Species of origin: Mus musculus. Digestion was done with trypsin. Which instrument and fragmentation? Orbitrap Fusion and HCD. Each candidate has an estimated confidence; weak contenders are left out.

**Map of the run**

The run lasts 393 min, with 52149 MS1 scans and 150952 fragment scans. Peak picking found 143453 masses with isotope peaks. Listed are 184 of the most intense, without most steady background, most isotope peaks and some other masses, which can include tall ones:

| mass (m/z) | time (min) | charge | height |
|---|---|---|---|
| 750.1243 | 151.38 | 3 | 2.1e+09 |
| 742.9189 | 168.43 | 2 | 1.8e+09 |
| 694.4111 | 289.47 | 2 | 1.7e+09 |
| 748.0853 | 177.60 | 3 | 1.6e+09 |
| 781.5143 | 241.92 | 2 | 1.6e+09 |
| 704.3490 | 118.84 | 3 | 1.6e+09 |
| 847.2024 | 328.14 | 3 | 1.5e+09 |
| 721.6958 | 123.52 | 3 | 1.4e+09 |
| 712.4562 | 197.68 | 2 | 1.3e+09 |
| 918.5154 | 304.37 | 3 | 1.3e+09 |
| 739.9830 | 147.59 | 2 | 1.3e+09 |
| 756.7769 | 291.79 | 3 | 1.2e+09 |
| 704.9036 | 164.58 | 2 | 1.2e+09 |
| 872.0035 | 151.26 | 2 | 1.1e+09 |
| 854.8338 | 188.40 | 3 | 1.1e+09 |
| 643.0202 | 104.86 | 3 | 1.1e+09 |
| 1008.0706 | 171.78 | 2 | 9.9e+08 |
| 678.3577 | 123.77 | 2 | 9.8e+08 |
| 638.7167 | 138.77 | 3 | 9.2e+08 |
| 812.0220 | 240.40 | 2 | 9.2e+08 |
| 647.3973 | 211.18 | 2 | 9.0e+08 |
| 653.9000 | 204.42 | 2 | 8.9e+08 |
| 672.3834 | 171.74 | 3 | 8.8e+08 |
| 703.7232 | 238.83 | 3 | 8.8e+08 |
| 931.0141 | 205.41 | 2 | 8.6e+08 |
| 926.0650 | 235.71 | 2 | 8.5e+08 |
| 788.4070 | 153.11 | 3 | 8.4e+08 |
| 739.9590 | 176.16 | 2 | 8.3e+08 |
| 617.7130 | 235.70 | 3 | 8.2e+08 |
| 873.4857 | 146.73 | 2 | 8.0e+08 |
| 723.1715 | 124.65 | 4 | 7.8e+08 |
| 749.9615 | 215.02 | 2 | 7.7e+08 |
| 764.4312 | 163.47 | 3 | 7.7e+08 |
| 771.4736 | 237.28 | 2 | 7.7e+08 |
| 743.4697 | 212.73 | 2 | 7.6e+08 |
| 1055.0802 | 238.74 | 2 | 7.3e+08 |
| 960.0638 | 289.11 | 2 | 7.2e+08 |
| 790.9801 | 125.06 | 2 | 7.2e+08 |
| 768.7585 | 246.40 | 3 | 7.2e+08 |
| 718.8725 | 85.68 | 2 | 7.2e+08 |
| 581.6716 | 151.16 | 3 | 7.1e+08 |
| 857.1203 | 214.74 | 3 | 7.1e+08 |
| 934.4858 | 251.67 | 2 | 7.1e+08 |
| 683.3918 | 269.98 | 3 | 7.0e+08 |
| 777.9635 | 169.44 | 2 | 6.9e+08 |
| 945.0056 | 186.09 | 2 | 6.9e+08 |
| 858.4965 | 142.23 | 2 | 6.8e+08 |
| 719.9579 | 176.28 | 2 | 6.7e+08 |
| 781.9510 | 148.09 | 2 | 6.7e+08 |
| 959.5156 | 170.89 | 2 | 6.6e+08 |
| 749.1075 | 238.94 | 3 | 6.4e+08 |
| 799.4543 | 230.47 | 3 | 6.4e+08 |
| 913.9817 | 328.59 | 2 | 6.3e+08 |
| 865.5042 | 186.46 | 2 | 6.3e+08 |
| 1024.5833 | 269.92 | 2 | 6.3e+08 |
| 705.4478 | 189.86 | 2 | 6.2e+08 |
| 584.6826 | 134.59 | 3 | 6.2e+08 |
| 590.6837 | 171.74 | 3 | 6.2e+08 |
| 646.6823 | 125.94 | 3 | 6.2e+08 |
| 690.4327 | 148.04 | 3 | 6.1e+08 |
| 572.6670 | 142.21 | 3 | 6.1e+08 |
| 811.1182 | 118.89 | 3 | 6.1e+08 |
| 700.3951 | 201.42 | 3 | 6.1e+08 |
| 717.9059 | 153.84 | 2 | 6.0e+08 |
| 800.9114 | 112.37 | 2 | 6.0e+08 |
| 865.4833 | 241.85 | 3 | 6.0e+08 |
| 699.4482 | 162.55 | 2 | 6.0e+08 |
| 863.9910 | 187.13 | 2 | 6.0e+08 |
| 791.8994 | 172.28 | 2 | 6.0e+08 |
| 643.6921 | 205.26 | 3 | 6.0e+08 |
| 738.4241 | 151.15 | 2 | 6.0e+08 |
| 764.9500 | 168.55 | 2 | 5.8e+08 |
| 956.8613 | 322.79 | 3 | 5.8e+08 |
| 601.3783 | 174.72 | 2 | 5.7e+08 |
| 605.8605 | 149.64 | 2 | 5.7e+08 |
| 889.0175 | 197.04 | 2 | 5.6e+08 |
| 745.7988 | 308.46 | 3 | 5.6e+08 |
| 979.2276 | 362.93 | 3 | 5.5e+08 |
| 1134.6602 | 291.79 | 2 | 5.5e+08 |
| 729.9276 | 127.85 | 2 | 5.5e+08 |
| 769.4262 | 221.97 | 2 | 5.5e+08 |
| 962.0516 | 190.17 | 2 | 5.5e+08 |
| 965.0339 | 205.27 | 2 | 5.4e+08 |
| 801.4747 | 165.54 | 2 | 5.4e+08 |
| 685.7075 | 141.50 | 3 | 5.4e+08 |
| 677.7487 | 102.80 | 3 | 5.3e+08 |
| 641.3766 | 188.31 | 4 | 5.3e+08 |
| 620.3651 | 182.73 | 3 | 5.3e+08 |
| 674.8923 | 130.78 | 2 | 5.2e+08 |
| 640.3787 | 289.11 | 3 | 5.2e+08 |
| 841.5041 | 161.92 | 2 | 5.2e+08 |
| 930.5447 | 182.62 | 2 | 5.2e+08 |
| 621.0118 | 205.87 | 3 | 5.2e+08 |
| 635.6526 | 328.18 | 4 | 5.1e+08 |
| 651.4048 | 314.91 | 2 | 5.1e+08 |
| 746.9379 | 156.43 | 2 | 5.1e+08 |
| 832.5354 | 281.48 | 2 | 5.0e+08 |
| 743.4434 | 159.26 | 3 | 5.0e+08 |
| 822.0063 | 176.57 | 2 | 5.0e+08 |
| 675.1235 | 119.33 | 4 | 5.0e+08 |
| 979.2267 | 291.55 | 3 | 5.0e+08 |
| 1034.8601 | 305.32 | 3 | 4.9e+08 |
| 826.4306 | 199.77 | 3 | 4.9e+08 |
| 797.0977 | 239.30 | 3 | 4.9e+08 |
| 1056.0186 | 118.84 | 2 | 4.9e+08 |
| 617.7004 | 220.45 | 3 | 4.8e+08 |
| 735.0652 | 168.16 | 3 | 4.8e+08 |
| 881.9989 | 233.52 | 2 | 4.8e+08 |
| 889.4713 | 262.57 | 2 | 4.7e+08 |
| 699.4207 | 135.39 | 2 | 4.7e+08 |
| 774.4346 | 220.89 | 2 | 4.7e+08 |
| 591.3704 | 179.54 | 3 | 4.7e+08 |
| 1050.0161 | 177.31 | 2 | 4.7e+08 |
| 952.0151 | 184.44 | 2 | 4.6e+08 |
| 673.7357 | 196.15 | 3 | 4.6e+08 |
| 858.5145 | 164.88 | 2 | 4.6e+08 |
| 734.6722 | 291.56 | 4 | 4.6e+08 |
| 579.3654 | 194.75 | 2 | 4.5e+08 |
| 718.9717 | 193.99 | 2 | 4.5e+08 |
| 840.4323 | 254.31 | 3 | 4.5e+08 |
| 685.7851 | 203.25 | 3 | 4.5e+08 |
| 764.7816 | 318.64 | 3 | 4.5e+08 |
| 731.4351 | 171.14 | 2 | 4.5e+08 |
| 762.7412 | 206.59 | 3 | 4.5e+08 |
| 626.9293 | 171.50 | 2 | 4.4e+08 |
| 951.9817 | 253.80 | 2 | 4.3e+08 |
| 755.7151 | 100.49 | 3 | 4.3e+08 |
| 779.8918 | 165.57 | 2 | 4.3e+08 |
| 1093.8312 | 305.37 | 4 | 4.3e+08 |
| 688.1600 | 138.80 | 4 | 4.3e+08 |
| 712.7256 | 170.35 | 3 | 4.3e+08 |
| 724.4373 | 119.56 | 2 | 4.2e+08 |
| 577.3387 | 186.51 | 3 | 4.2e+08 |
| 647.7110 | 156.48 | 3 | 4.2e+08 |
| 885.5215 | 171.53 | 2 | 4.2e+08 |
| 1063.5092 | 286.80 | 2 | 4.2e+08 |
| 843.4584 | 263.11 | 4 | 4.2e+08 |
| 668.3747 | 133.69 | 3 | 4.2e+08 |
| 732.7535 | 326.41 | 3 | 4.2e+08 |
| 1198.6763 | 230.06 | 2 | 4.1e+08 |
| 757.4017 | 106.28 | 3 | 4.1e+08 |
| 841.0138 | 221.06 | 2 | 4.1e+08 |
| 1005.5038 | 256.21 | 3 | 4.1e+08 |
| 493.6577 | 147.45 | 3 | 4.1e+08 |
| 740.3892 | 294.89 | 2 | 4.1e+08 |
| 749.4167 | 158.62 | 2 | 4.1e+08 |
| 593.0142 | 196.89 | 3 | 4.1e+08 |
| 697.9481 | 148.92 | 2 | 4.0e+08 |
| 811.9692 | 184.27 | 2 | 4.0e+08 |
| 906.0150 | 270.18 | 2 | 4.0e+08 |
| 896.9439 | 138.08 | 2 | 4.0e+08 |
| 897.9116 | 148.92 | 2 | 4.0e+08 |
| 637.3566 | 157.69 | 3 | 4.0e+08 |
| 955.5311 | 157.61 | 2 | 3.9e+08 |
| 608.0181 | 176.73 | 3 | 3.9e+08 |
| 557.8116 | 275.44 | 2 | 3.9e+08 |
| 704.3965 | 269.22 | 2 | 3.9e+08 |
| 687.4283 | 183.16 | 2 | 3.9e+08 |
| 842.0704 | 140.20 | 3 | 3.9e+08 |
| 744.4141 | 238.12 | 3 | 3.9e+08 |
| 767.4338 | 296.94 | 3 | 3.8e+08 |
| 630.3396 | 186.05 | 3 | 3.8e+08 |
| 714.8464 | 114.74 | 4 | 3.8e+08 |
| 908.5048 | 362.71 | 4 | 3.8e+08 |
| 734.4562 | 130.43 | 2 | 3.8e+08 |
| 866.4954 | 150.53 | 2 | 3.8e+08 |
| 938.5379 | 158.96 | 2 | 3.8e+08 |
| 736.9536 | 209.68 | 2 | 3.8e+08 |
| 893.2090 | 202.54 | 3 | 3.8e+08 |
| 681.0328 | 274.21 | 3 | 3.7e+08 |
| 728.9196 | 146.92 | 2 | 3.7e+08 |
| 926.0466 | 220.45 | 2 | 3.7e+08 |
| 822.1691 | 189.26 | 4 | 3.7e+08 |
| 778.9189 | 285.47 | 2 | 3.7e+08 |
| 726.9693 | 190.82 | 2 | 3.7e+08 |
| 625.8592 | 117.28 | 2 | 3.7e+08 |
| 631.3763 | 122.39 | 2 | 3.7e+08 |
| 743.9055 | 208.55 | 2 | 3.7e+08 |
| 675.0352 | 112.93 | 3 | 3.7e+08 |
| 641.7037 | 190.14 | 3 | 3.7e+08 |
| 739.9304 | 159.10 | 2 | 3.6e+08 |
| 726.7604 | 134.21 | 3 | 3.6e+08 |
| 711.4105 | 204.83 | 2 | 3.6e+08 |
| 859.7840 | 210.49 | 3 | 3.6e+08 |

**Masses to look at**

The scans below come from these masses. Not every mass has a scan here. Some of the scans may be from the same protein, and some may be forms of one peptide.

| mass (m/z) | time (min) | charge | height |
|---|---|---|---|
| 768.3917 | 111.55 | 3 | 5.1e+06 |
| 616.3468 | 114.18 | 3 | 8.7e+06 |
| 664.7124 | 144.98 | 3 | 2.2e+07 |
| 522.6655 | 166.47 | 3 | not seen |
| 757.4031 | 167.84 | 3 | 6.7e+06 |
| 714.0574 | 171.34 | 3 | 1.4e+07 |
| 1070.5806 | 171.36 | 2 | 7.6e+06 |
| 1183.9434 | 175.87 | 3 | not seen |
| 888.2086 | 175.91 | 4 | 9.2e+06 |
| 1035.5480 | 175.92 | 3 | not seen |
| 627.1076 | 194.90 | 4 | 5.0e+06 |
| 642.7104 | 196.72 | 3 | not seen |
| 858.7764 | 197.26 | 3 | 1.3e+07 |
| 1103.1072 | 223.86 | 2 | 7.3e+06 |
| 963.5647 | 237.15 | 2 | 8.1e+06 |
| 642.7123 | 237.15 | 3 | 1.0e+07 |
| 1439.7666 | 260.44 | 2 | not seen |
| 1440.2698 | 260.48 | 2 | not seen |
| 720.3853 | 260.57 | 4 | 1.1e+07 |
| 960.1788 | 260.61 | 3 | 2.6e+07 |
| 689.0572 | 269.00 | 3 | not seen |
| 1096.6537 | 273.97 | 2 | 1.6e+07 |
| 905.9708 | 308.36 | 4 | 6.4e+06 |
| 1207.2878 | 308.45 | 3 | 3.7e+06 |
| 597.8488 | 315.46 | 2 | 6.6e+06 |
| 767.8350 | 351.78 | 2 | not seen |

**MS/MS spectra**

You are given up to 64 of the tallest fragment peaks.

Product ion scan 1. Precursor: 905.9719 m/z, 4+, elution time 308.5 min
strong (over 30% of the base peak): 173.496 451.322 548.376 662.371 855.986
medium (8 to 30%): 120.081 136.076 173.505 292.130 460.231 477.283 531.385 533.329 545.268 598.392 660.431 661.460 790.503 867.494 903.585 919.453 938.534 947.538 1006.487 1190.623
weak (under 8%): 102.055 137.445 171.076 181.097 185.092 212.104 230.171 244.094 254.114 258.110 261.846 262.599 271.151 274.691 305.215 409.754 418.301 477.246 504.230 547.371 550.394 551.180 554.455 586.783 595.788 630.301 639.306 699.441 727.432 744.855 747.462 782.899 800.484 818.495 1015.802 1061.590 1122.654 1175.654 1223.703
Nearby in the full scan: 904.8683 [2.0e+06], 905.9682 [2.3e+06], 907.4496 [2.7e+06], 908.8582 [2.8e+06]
Peak labels: 451.322 y1 +K[TMTpro], 548.376 y2 +P, 274.691 y2++, 661.460 y3 +L, 790.503 y4 +E, 903.585 y5 +L, 533.329 b2 +[TMTpro]-EV, 662.371 b3 +E, 919.453 b5 +PC[Carbamidomethyl], 1006.487 b6 +S, 258.110 AAD internal, 292.130 YQ internal, 102.055 imm(E), 136.076 imm(Y), 305.215 tag ion
Sequence: [TMTpro]-EVEPC[Carbamidomethyl]STTSASAADLSSLTDVYQLELPK[TMTpro] isolated at M+1 (prob. 90%)

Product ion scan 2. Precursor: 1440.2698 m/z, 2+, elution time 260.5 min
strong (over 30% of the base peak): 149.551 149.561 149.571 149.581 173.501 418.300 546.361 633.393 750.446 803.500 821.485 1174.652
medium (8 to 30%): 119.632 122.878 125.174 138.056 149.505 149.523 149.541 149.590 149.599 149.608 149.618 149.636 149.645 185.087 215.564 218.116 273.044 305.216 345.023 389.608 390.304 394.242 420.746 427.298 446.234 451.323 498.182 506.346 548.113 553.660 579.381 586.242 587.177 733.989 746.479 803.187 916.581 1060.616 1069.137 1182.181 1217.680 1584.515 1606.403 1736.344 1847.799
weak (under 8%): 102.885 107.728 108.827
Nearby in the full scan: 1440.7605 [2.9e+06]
Peak labels: 451.323 y1 +K[TMTpro], 579.381 y2 +Q, 750.446 y5 +GGG, 821.485 y6 +A, 1060.616 y9 +PAA, 1174.652 y11 +GG, 418.300 b1 +[TMTpro]-I, 546.361 b2 +Q, 633.393 b3 +S, 746.479 b4 +L, 803.500 b5 +G, 916.581 b6 +L, 1217.680 b9 +GED, 390.304 a1, 305.216 tag ion
Sequence: [TMTpro]-IQSLGLGEDWSVDGGPAAAGGGQK[TMTpro] isolated at M+1 (prob. 99%)

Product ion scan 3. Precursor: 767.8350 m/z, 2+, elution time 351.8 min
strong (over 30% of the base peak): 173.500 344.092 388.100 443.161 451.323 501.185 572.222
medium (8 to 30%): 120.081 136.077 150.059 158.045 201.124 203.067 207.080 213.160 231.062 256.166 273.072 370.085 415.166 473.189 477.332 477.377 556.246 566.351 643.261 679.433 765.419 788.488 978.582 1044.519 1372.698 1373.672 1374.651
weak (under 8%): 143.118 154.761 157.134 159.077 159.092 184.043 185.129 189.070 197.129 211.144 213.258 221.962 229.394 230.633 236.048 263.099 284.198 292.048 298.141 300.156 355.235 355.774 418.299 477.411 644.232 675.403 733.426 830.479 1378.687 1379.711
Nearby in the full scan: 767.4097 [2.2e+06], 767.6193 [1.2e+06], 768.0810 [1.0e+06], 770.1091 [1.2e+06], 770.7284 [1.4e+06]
Peak labels: no assignments
Sequence: none found

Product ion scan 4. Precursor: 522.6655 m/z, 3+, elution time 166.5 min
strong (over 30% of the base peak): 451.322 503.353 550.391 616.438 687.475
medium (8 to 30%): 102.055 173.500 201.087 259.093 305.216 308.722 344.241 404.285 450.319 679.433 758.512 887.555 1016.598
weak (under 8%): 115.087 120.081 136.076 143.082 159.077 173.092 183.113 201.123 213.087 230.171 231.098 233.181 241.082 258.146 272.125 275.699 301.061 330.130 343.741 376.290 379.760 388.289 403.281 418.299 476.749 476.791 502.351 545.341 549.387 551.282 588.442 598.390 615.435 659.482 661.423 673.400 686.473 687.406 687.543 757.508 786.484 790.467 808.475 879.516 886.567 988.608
Peak labels: 451.322 y1 +K[TMTpro], 550.391 y2 +V, 275.699 y2++, 679.433 y3 +E, 808.475 y4 +E, 879.516 y5 +A, 404.285 b1 +[TMTpro]-V, 503.353 b2 +V, 616.438 b3 +L, 687.475 b4 +A, 758.512 b5 +A, 887.555 b6 +E, 1016.598 b7 +E, 661.423 y3-H2O, 790.467 y4-H2O, 376.290 a1, 588.442 a3, 659.482 a4, 988.608 a7, 115.087 AA-CO internal, 143.082 AA internal, 173.092 AE-CO internal, 201.087 AE internal, 231.098 EE-CO internal, 241.082 EE-H2O internal, 259.093 EE internal, 272.125 AAE internal, 330.130 AEE internal, 102.055 imm(E), 305.216 tag ion
Sequence: [TMTpro]-VVLAAEEVK[TMTpro] (prob. 99%)

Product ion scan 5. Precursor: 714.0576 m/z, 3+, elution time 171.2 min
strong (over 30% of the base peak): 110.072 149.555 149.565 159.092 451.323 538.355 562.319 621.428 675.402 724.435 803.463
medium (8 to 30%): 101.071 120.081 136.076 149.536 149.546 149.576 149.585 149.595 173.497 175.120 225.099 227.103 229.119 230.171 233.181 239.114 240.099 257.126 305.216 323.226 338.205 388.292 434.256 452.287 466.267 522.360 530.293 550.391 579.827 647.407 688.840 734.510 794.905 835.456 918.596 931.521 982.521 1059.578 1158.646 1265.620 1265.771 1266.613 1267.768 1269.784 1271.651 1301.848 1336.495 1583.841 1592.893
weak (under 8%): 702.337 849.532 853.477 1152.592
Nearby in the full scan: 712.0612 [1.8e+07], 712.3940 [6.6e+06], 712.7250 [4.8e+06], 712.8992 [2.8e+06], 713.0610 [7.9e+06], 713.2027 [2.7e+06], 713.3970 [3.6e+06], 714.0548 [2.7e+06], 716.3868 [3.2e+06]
Peak labels: 451.323 y1 +K[TMTpro], 538.355 y2 +S, 724.435 y3 +W, 853.477 y4 +E, 982.521 y5 +E, 434.256 b1 +[TMTpro]-E, 562.319 b2 +Q, 675.402 b3 +L, 803.463 b4 +Q, 931.521 b5 +Q, 1059.578 b6 +Q, 1158.646 b7 +V, 647.407 a3, 229.119 VE internal, 257.126 QQ internal, 101.071 imm(Q), 159.092 imm(W), 305.216 tag ion
Sequence: [TMTpro]-EQLQQQVEEWSK[TMTpro] (prob. 99%)

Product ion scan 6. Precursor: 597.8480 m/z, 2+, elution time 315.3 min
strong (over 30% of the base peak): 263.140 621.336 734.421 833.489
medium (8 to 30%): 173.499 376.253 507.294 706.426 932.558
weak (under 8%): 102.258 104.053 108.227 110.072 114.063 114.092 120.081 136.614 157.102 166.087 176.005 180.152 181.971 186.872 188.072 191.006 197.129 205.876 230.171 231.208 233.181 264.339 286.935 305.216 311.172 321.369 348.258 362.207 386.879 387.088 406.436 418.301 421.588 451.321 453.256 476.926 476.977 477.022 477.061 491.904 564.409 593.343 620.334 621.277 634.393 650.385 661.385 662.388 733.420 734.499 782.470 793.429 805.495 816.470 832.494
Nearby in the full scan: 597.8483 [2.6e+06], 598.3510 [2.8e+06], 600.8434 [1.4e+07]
Peak labels: 166.087 y1 +F, 263.140 y2 +P, 362.207 y3 +V, 376.253 b1 +[TMTpro]-A, 507.294 b2 +M, 621.336 b3 +N, 734.421 b4 +I, 833.489 b5 +V, 932.558 b6 +V, 816.470 b5-NH3, 348.258 a1, 593.343 a3, 706.426 a4, 805.495 a5, 197.129 VP internal, 104.053 imm(M), 120.081 imm(F), 305.216 tag ion
Sequence: [TMTpro]-AMNIVVPF (prob. 99%)

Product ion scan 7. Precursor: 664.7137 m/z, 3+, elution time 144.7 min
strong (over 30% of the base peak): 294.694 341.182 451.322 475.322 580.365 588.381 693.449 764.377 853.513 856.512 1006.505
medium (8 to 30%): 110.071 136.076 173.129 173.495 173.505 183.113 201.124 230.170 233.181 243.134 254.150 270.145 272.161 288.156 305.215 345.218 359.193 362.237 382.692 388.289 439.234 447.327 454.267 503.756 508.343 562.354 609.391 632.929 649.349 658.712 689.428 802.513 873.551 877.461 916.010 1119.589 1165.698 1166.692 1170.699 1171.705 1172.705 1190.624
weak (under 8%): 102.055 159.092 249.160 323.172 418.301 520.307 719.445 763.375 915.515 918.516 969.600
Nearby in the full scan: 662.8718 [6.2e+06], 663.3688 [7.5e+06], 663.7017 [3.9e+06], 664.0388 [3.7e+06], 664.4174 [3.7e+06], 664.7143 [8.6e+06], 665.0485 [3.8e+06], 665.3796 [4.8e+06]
Peak labels: 451.322 y1 +K[TMTpro], 588.381 y2 +H, 294.694 y2++, 689.428 y3 +T, 345.218 y3++, 802.513 y4 +L, 873.551 y5 +A, 520.307 b2 +[TMTpro]-SQ, 649.349 b3 +E, 764.377 b4 +D, 877.461 b5 +L, 1006.505 b6 +E, 1119.589 b7 +I, 1190.624 b8 +A, 969.600 y6-NH3, 658.712 parent-H2O+++, 102.055 imm(E), 110.071 imm(H), 305.215 tag ion
Sequence: [TMTpro]-SQEDLEIALTHK[TMTpro] (prob. 99%)

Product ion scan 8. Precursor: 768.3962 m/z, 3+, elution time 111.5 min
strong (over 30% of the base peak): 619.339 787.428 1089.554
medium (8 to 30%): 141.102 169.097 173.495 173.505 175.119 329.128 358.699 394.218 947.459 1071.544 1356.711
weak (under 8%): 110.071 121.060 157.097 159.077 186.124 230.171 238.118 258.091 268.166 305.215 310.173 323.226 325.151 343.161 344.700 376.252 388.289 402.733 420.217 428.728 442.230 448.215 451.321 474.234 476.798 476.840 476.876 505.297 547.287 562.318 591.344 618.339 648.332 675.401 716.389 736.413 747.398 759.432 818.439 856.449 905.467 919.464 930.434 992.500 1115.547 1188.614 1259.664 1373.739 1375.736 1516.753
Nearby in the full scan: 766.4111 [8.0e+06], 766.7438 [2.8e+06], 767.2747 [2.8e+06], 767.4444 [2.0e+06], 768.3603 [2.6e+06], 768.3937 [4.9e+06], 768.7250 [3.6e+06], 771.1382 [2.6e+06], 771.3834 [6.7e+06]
Peak labels: 175.119 y1 +R, 448.215 y4 +SGE, 547.287 y5 +V, 648.332 y6 +T, 747.398 y7 +V, 818.439 y8 +A, 905.467 y9 +S, 992.500 y10 +S, 1089.554 y11 +P, 1188.614 y12 +V, 1259.664 y13 +A, 1356.711 y14 +P, 1516.753 y15 +C[Carbamidomethyl], 376.252 b1 +[TMTpro]-A, 505.297 b2 +E, 619.339 b3 +N, 716.389 b4 +P, 787.428 b5 +A, 947.459 b6 +C[Carbamidomethyl], 1115.547 b8 +PA, 1071.544 y11-H2O, 930.434 b6-NH3, 591.344 a3, 759.432 a5, 919.464 a6, 141.102 PA-CO internal, 159.077 SA internal, 169.097 PA internal, 258.091 C[Carbamidomethyl]P internal, 268.166 PAV internal, 329.128 PAC[Carbamidomethyl] internal, 343.161 PSSA internal, 442.230 PSSAV internal, 305.215 tag ion
Sequence: [TMTpro]-AENPAC[Carbamidomethyl]PAVPSSAVTVSGER (prob. 99%)

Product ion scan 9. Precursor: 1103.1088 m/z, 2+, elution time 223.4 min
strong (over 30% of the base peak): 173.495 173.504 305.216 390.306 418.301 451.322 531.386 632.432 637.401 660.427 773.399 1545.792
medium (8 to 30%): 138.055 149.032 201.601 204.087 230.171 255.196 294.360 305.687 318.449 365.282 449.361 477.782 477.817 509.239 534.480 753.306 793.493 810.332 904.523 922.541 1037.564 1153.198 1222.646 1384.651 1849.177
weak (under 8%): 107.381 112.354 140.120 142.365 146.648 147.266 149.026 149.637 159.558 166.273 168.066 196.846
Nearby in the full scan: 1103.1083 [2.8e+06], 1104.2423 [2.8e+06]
Peak labels: 451.322 y1 +K[TMTpro], 637.401 y2 +W, 793.493 y4 +GV, 922.541 y5 +E, 1037.564 y6 +D, 1222.646 y8 +GQ, 1545.792 y11 +PPE, 773.399 y11++, 418.301 b1 +[TMTpro]-I, 531.386 b2 +L, 660.427 b3 +E, 904.523 y5-H2O, 390.306 a1, 632.432 a3, 509.239 PPEGQ internal, 305.216 tag ion
Sequence: [TMTpro]-ILEPPEGQDEGVWK[TMTpro] (prob. 99%)

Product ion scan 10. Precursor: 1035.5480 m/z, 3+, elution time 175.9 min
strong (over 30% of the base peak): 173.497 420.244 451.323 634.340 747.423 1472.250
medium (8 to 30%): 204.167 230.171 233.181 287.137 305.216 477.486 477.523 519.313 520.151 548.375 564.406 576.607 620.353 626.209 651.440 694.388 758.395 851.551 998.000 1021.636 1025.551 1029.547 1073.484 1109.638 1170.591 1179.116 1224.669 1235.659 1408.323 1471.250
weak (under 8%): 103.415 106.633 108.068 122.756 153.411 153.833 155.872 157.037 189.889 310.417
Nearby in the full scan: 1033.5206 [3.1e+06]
Peak labels: 451.323 y1 +K[TMTpro], 564.406 y2 +L, 651.440 y3 +S, 851.551 y5 +SL, 1109.638 y7 +EE, 1224.669 y8 +D, 1179.116 y15++, 1235.659 y16++ +L, 420.244 b1 +[TMTpro]-D, 519.313 b2 +V, 634.340 b3 +D, 747.423 b4 +L, 998.000 b12++, 1170.591 y15-NH3++, 1029.547 parent-NH3+++, 305.216 tag ion
Sequence: [TMTpro]-DVDLPAENC[Carbamidomethyl]EK[TMTpro]DEESLSLK[TMTpro] isolated at M+1 (prob. 99%)

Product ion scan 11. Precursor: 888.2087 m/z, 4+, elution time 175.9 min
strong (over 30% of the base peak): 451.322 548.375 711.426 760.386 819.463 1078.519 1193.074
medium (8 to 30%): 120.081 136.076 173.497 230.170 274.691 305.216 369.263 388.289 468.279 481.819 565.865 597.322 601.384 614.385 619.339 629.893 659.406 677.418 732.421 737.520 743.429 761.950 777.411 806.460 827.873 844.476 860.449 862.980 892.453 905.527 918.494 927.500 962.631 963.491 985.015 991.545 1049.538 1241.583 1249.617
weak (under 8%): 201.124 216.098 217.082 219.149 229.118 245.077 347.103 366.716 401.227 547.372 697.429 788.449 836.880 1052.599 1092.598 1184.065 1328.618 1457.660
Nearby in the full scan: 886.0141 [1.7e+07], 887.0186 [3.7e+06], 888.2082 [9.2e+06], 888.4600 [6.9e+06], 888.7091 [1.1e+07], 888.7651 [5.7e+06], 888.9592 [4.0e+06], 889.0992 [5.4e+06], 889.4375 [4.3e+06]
Peak labels: 451.322 y1 +K[TMTpro], 548.375 y2 +P, 274.691 y2++, 677.418 y3 +E, 806.460 y4 +E, 905.527 y5 +V, 1052.599 y6 +F, 737.520 b1 +[TMTpro]-K[TMTpro], 369.263 b1++, 962.631 b3 +PQ, 481.819 b3++, 565.865 b5++ +PA, 601.384 b6++ +A, 629.893 b7++ +G, 711.426 b8++ +Y, 761.950 b9++ +T, 819.463 b10++ +D, 862.980 b11++ +S, 927.500 b12++ +E, 985.015 b13++ +D, 1049.538 b14++ +E, 1193.074 b17++ +GDD, 1249.617 b18++ +L, 659.406 y3-H2O, 788.449 y4-H2O, 918.494 b12-H2O++, 1184.065 b17-H2O++, 201.124 DL-CO internal, 217.082 TD internal, 229.118 DL internal, 245.077 ED internal, 120.081 imm(F), 136.076 imm(Y), 305.216 tag ion
Sequence: [TMTpro]-K[TMTpro]PQPAAGYTDSEDEGDDLFVEEPK[TMTpro] (prob. 99%)
Further peaks fit a co-eluting peptide: [TMTpro]-GQELC[Carbamidomethyl]ADYSENTFTEYK[TMTpro] (3+, m/z 888.43): 614.385 y2, 619.339 b3, 732.421 b4, 743.429 y3, 844.476 y4, 892.453 b5, 963.491 b6, 991.545 y5, 1078.519 b7, 1092.598 y6, 1241.583 b8, 1328.618 b9, 1457.660 b10

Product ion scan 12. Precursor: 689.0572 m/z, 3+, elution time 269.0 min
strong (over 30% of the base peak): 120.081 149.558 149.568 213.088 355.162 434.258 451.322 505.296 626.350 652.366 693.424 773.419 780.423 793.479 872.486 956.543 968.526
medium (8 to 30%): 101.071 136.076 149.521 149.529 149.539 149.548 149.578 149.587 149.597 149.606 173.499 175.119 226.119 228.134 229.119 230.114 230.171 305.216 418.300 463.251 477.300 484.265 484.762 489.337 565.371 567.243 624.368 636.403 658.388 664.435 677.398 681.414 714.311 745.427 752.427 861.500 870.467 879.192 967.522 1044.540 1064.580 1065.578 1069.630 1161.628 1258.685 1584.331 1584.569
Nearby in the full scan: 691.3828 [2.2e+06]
Peak labels: 451.322 y1 +K[TMTpro], 681.414 y3 +TE, 463.251 y5++ +PM[Oxidation], 565.371 b2 +[TMTpro]-FL, 664.435 b3 +V, 793.479 b4 +E, 956.543 b5 +Y, 1069.630 b6 +I, 861.500 y5-CH4SO, 120.081 imm(F), 136.076 imm(Y), 305.216 tag ion
Sequence: [TMTpro]-FLVEYIAPM[Oxidation]TEK[TMTpro] (prob. 98%)

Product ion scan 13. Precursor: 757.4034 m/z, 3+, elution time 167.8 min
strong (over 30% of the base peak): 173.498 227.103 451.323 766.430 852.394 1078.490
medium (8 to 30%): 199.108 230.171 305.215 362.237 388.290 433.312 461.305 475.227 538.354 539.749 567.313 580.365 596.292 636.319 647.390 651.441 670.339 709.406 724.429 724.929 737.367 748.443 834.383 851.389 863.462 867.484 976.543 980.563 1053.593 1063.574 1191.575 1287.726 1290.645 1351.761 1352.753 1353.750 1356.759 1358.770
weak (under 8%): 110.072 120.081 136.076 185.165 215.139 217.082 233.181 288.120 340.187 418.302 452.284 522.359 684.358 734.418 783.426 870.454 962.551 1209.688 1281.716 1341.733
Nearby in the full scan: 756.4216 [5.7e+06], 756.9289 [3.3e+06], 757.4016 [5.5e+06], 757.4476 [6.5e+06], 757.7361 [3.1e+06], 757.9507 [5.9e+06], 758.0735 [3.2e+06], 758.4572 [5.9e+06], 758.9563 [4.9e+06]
Peak labels: 451.323 y1 +K[TMTpro], 580.365 y2 +E, 709.406 y3 +E, 766.430 y4 +G, 867.484 y5 +T, 980.563 y6 +I, 636.319 b3 +[TMTpro]-DSE, 737.367 b4 +T, 852.394 b5 +D, 1078.490 b7 +PE, 1191.575 b8 +L, 1290.645 b9 +V, 433.312 y1-H2O, 962.551 y6-H2O, 834.383 b5-H2O, 288.120 TGE internal, 340.187 PEL internal, 305.215 tag ion
Sequence: [TMTpro]-DSETDPELVITGEEK[TMTpro] (prob. 99%)
Further peaks fit a co-eluting peptide: [TMTpro]-GVWSELSK[TMTpro] (2+, m/z 757.45): 461.305 b2, 538.354 y2, 647.390 b3, 651.441 y3, 734.418 b4, 863.462 b5, 976.543 b6, 1053.593 y6, 1063.574 b7

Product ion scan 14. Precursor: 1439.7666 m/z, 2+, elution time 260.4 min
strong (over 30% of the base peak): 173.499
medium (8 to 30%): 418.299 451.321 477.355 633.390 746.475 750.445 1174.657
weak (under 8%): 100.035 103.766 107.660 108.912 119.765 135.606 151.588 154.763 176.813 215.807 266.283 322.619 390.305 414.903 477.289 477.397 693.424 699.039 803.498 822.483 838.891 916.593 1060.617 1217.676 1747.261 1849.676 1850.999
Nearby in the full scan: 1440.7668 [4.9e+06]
Peak labels: 451.321 y1 +K[TMTpro], 693.424 y4 +GGQ, 750.445 y5 +G, 1060.617 y9, 1174.657 y11 +GG, 418.299 b1 +[TMTpro]-I, 633.390 b3 +QS, 746.475 b4 +L, 803.498 b5 +G, 1217.676 b9, 390.305 a1
Sequence: [TMTpro]-IQSLGLGEDWSVDGGPAAAGGGQK[TMTpro] (prob. 90%)

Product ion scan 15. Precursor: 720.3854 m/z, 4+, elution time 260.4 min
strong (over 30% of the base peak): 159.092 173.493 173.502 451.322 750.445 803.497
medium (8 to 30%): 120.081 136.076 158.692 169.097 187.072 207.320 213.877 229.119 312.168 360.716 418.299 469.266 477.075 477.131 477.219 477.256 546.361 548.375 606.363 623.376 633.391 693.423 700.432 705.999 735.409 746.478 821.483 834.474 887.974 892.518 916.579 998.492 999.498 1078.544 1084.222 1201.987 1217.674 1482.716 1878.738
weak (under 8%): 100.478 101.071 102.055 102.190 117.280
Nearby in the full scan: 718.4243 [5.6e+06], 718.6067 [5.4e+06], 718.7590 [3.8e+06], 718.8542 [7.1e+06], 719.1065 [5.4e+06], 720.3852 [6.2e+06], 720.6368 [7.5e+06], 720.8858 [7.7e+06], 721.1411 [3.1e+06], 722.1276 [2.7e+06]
The same neutral mass as scan 14, in a different charge state and at about the same time. The peaks in common include scan 14's b1, b3, b4, b5, b9, y1, y4 and y5.
Peak labels: 451.322 y1 +K[TMTpro], 693.423 y4 +GGQ, 750.445 y5 +G, 821.483 y6 +A, 892.518 y7 +A, 418.299 b1 +[TMTpro]-I, 546.361 b2 +Q, 633.391 b3 +S, 746.478 b4 +L, 803.497 b5 +G, 916.579 b6 +L, 1217.674 b9 +GED, 101.071 imm(Q), 102.055 imm(E), 159.092 imm(W)
Sequence: [TMTpro]-IQSLGLGEDWSVDGGPAAAGGGQK[TMTpro] (prob. 99%)

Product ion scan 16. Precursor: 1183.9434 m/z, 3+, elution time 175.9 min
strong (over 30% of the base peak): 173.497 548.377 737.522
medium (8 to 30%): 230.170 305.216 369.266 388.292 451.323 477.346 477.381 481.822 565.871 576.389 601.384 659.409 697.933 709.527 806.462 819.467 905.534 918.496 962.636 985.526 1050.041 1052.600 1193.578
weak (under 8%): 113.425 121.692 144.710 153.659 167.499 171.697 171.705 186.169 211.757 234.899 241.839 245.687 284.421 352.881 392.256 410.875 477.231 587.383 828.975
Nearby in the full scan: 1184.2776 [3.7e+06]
The same neutral mass as scan 11, in a different charge state and at about the same time. Shared peaks include that scan's b5++, b6++, b10++, y1, y2, y4, y5 and y6.
Peak labels: 451.323 y1 +K[TMTpro], 548.377 y2 +P, 806.462 y4 +EE, 905.534 y5 +V, 1052.600 y6 +F, 737.522 b1 +[TMTpro]-K[TMTpro], 369.266 b1++, 962.636 b3 +PQ, 481.822 b3++, 565.871 b5++ +PA, 601.384 b6++ +A, 819.467 b10++, 659.409 y3-H2O, 918.496 b12-H2O++, 709.527 a1, 305.216 tag ion
Sequence: [TMTpro]-K[TMTpro]PQPAAGYTDSEDEGDDLFVEEPK[TMTpro] (prob. 90%)

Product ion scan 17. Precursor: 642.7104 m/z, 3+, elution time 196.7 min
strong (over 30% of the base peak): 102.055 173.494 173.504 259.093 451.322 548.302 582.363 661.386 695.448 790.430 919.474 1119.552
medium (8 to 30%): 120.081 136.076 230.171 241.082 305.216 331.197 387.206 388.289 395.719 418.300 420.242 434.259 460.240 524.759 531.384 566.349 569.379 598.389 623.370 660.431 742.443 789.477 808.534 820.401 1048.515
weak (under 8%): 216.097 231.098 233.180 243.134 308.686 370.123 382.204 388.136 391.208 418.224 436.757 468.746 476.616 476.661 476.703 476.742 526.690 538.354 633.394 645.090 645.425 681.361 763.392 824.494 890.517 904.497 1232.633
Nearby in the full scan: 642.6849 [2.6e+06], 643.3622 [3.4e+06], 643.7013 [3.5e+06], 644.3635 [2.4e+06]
Peak labels: 451.322 y1 +K[TMTpro], 566.349 y2 +D, 623.370 y3 +G, 418.300 b1 +[TMTpro]-I, 531.384 b2 +L, 660.431 b3 +E, 789.477 b4 +E, 890.517 b5 +T, 102.055 imm(E), 305.216 tag ion
Sequence: [TMTpro]-ILEETNVSLGDK[TMTpro] (prob. 80%)
Further peaks fit a co-eluting peptide: [TMTpro]-ENLEEEAIIMK[TMTpro] (3+, m/z 643.03): 548.302 b2, 582.363 y2, 661.386 b3, 695.448 y3, 790.430 b4, 808.534 y4, 919.474 b5, 1048.515 b6, 1119.552 b7, 1232.633 b8

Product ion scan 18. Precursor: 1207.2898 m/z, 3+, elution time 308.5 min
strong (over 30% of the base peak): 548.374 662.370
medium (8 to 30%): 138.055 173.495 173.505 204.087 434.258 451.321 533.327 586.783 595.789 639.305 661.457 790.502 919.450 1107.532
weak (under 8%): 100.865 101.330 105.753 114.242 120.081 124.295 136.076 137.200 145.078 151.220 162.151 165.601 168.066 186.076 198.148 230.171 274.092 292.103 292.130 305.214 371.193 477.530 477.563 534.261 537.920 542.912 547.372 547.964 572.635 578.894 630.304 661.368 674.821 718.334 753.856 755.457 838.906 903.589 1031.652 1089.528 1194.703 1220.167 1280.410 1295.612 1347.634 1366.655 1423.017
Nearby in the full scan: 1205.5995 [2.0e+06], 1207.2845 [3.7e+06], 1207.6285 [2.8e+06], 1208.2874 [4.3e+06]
Peak labels: 451.321 y1 +K[TMTpro], 548.374 y2 +P, 661.457 y3 +L, 790.502 y4 +E, 903.589 y5 +L, 1031.652 y6 +Q, 1194.703 y7 +Y, 434.258 b1 +[TMTpro]-E, 533.327 b2 +V, 662.370 b3 +E, 919.450 b5 +PC[Carbamidomethyl], 1107.532 b7 +ST, 1295.612 b9 +TS, 1366.655 b10 +A, 1089.528 b7-H2O, 292.130 YQ internal, 371.193 QLE internal, 534.261 YQLE internal, 136.076 imm(Y), 305.214 tag ion
Sequence: [TMTpro]-EVEPC[Carbamidomethyl]STTSASAADLSSLTDVYQLELPK[TMTpro] (prob. 99%)

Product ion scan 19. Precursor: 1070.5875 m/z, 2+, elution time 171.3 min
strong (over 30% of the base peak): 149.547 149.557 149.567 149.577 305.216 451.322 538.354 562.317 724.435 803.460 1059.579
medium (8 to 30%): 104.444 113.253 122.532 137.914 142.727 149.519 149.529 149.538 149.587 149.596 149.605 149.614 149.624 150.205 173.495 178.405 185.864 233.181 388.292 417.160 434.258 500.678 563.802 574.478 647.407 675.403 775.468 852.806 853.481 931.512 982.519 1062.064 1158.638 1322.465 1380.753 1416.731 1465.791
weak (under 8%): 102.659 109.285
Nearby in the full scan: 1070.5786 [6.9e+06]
The same neutral mass as scan 5, in a different charge state and at about the same time. Shared peaks include that scan's b5, b6, b7, y1, y2, y3, y4 and y5.
Peak labels: 451.322 y1 +K[TMTpro], 538.354 y2 +S, 724.435 y3 +W, 853.481 y4 +E, 982.519 y5 +E, 434.258 b1 +[TMTpro]-E, 562.317 b2 +Q, 675.403 b3 +L, 803.460 b4 +Q, 931.512 b5 +Q, 1059.579 b6 +Q, 1158.638 b7 +V, 1416.731 b9 +EE, 647.407 a3, 775.468 a4, 1062.064 parent-NH3++, 305.216 tag ion
Sequence: [TMTpro]-EQLQQQVEEWSK[TMTpro] (prob. 90%)

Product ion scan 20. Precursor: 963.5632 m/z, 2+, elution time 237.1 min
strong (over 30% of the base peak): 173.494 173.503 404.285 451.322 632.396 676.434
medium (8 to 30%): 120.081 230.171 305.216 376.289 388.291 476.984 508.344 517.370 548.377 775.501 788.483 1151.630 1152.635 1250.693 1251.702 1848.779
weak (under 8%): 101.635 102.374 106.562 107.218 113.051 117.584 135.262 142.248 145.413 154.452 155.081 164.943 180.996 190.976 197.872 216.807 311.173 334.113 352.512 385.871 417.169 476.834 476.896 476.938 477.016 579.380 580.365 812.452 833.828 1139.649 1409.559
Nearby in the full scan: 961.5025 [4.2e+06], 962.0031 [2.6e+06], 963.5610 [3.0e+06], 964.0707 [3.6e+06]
Peak labels: 451.322 y1 +K[TMTpro], 508.344 y2 +G, 579.380 y3 +A, 676.434 y4 +P, 775.501 y5 +V, 404.285 b1 +[TMTpro]-V, 517.370 b2 +L, 632.396 b3 +N[Deamidated], 788.483 b5 +GV, 1151.630 b8 +SFE, 1250.693 b9 +V, 376.289 a1, 120.081 imm(F), 305.216 tag ion, 1152.635 b8 isotope, 1251.702 b9 isotope
Sequence: [TMTpro]-VLN[Deamidated]GVSFEVPAGK[TMTpro] (prob. 99%)

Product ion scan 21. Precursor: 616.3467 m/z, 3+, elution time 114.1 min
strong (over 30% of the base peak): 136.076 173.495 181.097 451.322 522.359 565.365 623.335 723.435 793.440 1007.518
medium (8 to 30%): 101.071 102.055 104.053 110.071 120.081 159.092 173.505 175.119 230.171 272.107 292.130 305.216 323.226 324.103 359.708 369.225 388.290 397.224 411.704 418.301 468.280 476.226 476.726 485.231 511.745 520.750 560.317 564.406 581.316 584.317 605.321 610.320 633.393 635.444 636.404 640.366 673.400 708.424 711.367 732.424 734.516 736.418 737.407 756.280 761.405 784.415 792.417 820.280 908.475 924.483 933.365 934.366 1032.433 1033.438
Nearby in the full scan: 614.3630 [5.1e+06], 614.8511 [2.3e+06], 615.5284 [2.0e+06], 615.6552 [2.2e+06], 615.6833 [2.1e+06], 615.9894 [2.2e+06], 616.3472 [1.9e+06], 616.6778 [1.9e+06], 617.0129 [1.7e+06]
Peak labels: 451.322 y1 +K[TMTpro], 565.365 y2 +N, 636.404 y3 +A, 723.435 y4 +S, 623.335 b4, 736.418 b5 +L, 793.440 b6 +G, 924.483 b7 +M, 605.321 b4-H2O, 1007.518 b8-H2O, 708.424 a5, 104.053 imm(M), 305.216 tag ion
Sequence: [TMTpro]-GSSSLGMTVSANK[TMTpro] (prob. 99%)
Further peaks fit a co-eluting peptide: [TMTpro]-YTASGC[Carbamidomethyl]EVIAVNTR (3+, m/z 615.65): 175.119 y1, 560.317 y5, 640.366 b3, 673.400 y6, 784.415 b5

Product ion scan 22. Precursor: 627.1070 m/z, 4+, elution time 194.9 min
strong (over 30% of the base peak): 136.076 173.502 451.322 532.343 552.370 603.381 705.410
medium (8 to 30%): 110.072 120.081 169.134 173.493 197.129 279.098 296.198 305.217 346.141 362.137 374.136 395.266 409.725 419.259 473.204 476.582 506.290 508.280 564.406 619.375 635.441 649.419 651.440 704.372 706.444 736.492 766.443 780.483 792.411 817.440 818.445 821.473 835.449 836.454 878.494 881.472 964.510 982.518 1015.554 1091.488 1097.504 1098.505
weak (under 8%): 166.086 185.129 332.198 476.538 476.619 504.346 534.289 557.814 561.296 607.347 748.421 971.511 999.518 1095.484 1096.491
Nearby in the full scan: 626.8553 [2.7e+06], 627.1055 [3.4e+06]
Peak labels: 451.322 y1 +K[TMTpro], 552.370 y2 +T, 649.419 y3 +P, 706.444 y4 +G, 821.473 y5 +N[Deamidated], 878.494 y6 +G, 1015.554 y7 +H, 508.280 y7++, 557.814 y8++ +V, 607.347 y9++ +V, 705.410 y11++ +PV, 419.259 b1 +[TMTpro]-N, 532.343 b2 +L, 603.381 b3 +A, 766.443 b4 +Y, 881.472 b5 +D, 982.518 b6 +T, 964.510 b6-H2O, 504.346 a2, 169.134 PV-CO internal, 185.129 LA internal, 197.129 PV internal, 279.098 YD internal, 296.198 PVV internal, 395.266 PVVV internal, 110.072 imm(H), 136.076 imm(Y), 305.217 tag ion
Sequence: [TMTpro]-NLAYDTLPVVVHGN[Deamidated]GPTK[TMTpro] isolated at M+1 (prob. 90%)

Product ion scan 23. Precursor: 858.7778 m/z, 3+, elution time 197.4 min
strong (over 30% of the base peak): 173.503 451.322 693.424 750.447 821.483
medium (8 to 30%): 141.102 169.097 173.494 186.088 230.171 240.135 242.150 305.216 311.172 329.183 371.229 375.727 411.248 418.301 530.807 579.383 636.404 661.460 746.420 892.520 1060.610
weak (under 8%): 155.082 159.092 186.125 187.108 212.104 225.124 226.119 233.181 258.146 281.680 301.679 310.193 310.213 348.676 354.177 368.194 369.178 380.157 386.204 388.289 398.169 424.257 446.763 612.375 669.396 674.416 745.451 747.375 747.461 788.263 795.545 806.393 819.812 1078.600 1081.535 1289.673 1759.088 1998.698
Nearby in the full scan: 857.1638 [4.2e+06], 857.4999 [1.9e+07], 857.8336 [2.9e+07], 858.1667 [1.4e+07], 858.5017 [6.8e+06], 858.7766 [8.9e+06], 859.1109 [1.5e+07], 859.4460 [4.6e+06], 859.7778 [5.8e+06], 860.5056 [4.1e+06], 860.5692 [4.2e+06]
Compared with scan 15, this peptide measures about 304.20 Da lighter. Recurring here: scan 15's y1, y4, y5, y6 and y7. Shifted by that mass: scan 15's b3 to 329.183, b6 to 612.375.
Peak labels: 451.322 y1 +K[TMTpro], 579.383 y2 +Q, 636.404 y3 +G, 693.424 y4 +G, 750.447 y5 +G, 375.727 y5++, 821.483 y6 +A, 411.248 y6++, 892.520 y7 +A, 446.763 y7++, 1060.610 y9 +PA, 530.807 y9++, 1289.673 y12 +DGG, 242.150 b2 +IQ, 329.183 b3 +S, 612.375 b6 +LGL, 669.396 b7 +G, 281.680 y2-NH3++, 310.193 y3-NH3++, 225.124 b2-NH3, 311.172 b3-H2O, 424.257 b4-H2O, 1081.535 b10-H2O, 141.102 PA-CO internal, 155.082 GP internal, 169.097 PA internal, 186.088 GQ internal, 187.108 SV internal, 212.104 GGP internal, 226.119 GPA internal, 240.135 PAA internal, 258.146 SLG internal, 368.194 PAAAG internal, 371.229 SLGL internal, 386.204 QSLG internal, 159.092 imm(W), 305.216 tag ion
Sequence: IQSLGLGEDWSVDGGPAAAGGGQK[TMTpro] (prob. 99%)

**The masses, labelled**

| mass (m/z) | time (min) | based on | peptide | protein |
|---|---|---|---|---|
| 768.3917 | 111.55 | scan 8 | [TMTpro]-AENPAC[Carbamidomethyl]PAVPSSAVTVSGER | Mpdz |
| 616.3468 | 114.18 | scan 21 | [TMTpro]-GSSSLGMTVSANK[TMTpro] | Mpdz |
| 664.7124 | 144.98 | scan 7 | [TMTpro]-SQEDLEIALTHK[TMTpro] | Mia3 |
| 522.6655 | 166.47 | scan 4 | [TMTpro]-VVLAAEEVK[TMTpro] | Mia3 |
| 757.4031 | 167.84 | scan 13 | [TMTpro]-DSETDPELVITGEEK[TMTpro] | Mia3 |
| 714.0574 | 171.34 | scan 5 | [TMTpro]-EQLQQQVEEWSK[TMTpro] | Mia3 |
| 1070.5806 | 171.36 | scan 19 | [TMTpro]-EQLQQQVEEWSK[TMTpro] | Mia3 |
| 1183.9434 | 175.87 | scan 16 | [TMTpro]-K[TMTpro]PQPAAGYTDSEDEGDDLFVEEPK[TMTpro] | Mia3 |
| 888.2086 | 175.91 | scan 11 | [TMTpro]-K[TMTpro]PQPAAGYTDSEDEGDDLFVEEPK[TMTpro] | Mia3 |
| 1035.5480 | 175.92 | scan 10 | [TMTpro]-DVDLPAENC[Carbamidomethyl]EK[TMTpro]DEESLSLK[TMTpro] isolated at M+1 | Mpdz |
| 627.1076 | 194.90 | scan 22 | [TMTpro]-NLAYDTLPVVVHGN[Deamidated]GPTK[TMTpro] isolated at M+1 | Plod1 |
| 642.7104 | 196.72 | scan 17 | [TMTpro]-ILEETNVSLGDK[TMTpro] (uncertain) | Mia3, if the peptide is right |
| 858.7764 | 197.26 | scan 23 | IQSLGLGEDWSVDGGPAAAGGGQK[TMTpro] | Plod1 |
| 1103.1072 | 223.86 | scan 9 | [TMTpro]-ILEPPEGQDEGVWK[TMTpro] | Mob4 |
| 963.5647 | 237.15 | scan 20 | [TMTpro]-VLN[Deamidated]GVSFEVPAGK[TMTpro] | Abcb7 |
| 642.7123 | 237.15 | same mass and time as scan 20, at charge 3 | [TMTpro]-VLN[Deamidated]GVSFEVPAGK[TMTpro] | Abcb7 |
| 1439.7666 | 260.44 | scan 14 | [TMTpro]-IQSLGLGEDWSVDGGPAAAGGGQK[TMTpro] | Plod1 |
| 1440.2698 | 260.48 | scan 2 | [TMTpro]-IQSLGLGEDWSVDGGPAAAGGGQK[TMTpro] isolated at M+1 | Plod1 |
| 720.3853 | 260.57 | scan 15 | [TMTpro]-IQSLGLGEDWSVDGGPAAAGGGQK[TMTpro] | Plod1 |
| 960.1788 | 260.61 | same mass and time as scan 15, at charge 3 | [TMTpro]-IQSLGLGEDWSVDGGPAAAGGGQK[TMTpro] | Plod1 |
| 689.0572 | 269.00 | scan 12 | [TMTpro]-FLVEYIAPM[Oxidation]TEK[TMTpro] | Plod1 |
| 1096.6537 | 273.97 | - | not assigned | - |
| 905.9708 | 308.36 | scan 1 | [TMTpro]-EVEPC[Carbamidomethyl]STTSASAADLSSLTDVYQLELPK[TMTpro] isolated at M+1 | Mpdz |
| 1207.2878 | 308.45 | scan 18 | [TMTpro]-EVEPC[Carbamidomethyl]STTSASAADLSSLTDVYQLELPK[TMTpro] | Mpdz |
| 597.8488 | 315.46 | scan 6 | [TMTpro]-AMNIVVPF | Abcb7 |
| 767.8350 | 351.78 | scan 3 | not assigned | - |

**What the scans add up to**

- Scans 1, 8, 10, 18 and 21: 4 peptides of Multiple PDZ domain protein (Mpdz, Q8VBX6). These scans cover residues 480-498, 1002-1014, 1449-1476 and 1550-1569 of its 2055 residues.
- Scans 2, 12, 14, 15, 22 and 23: 3 peptides of Procollagen-lysine,2-oxoglutarate 5-dioxygenase 1 (Plod1, Q9R0E2). These scans cover residues 55-78, 231-248 and 616-627 of its 728 residues.
- Scans 4, 5, 7, 11, 13, 16 and 19: 5 peptides of Transport and Golgi organization protein 1 homolog (Mia3, Q8BI84). These scans cover residues 411-434, 440-454, 1388-1399, 1414-1425 and 1586-1594 of its 1930 residues. Scan 17 may belong here too.
- Scans 6 and 20: 2 peptides of Iron-sulfur clusters transporter ABCB7, mitochondrial (Abcb7, Q61102). These scans cover residues 152-159 and 487-499 of its 752 residues.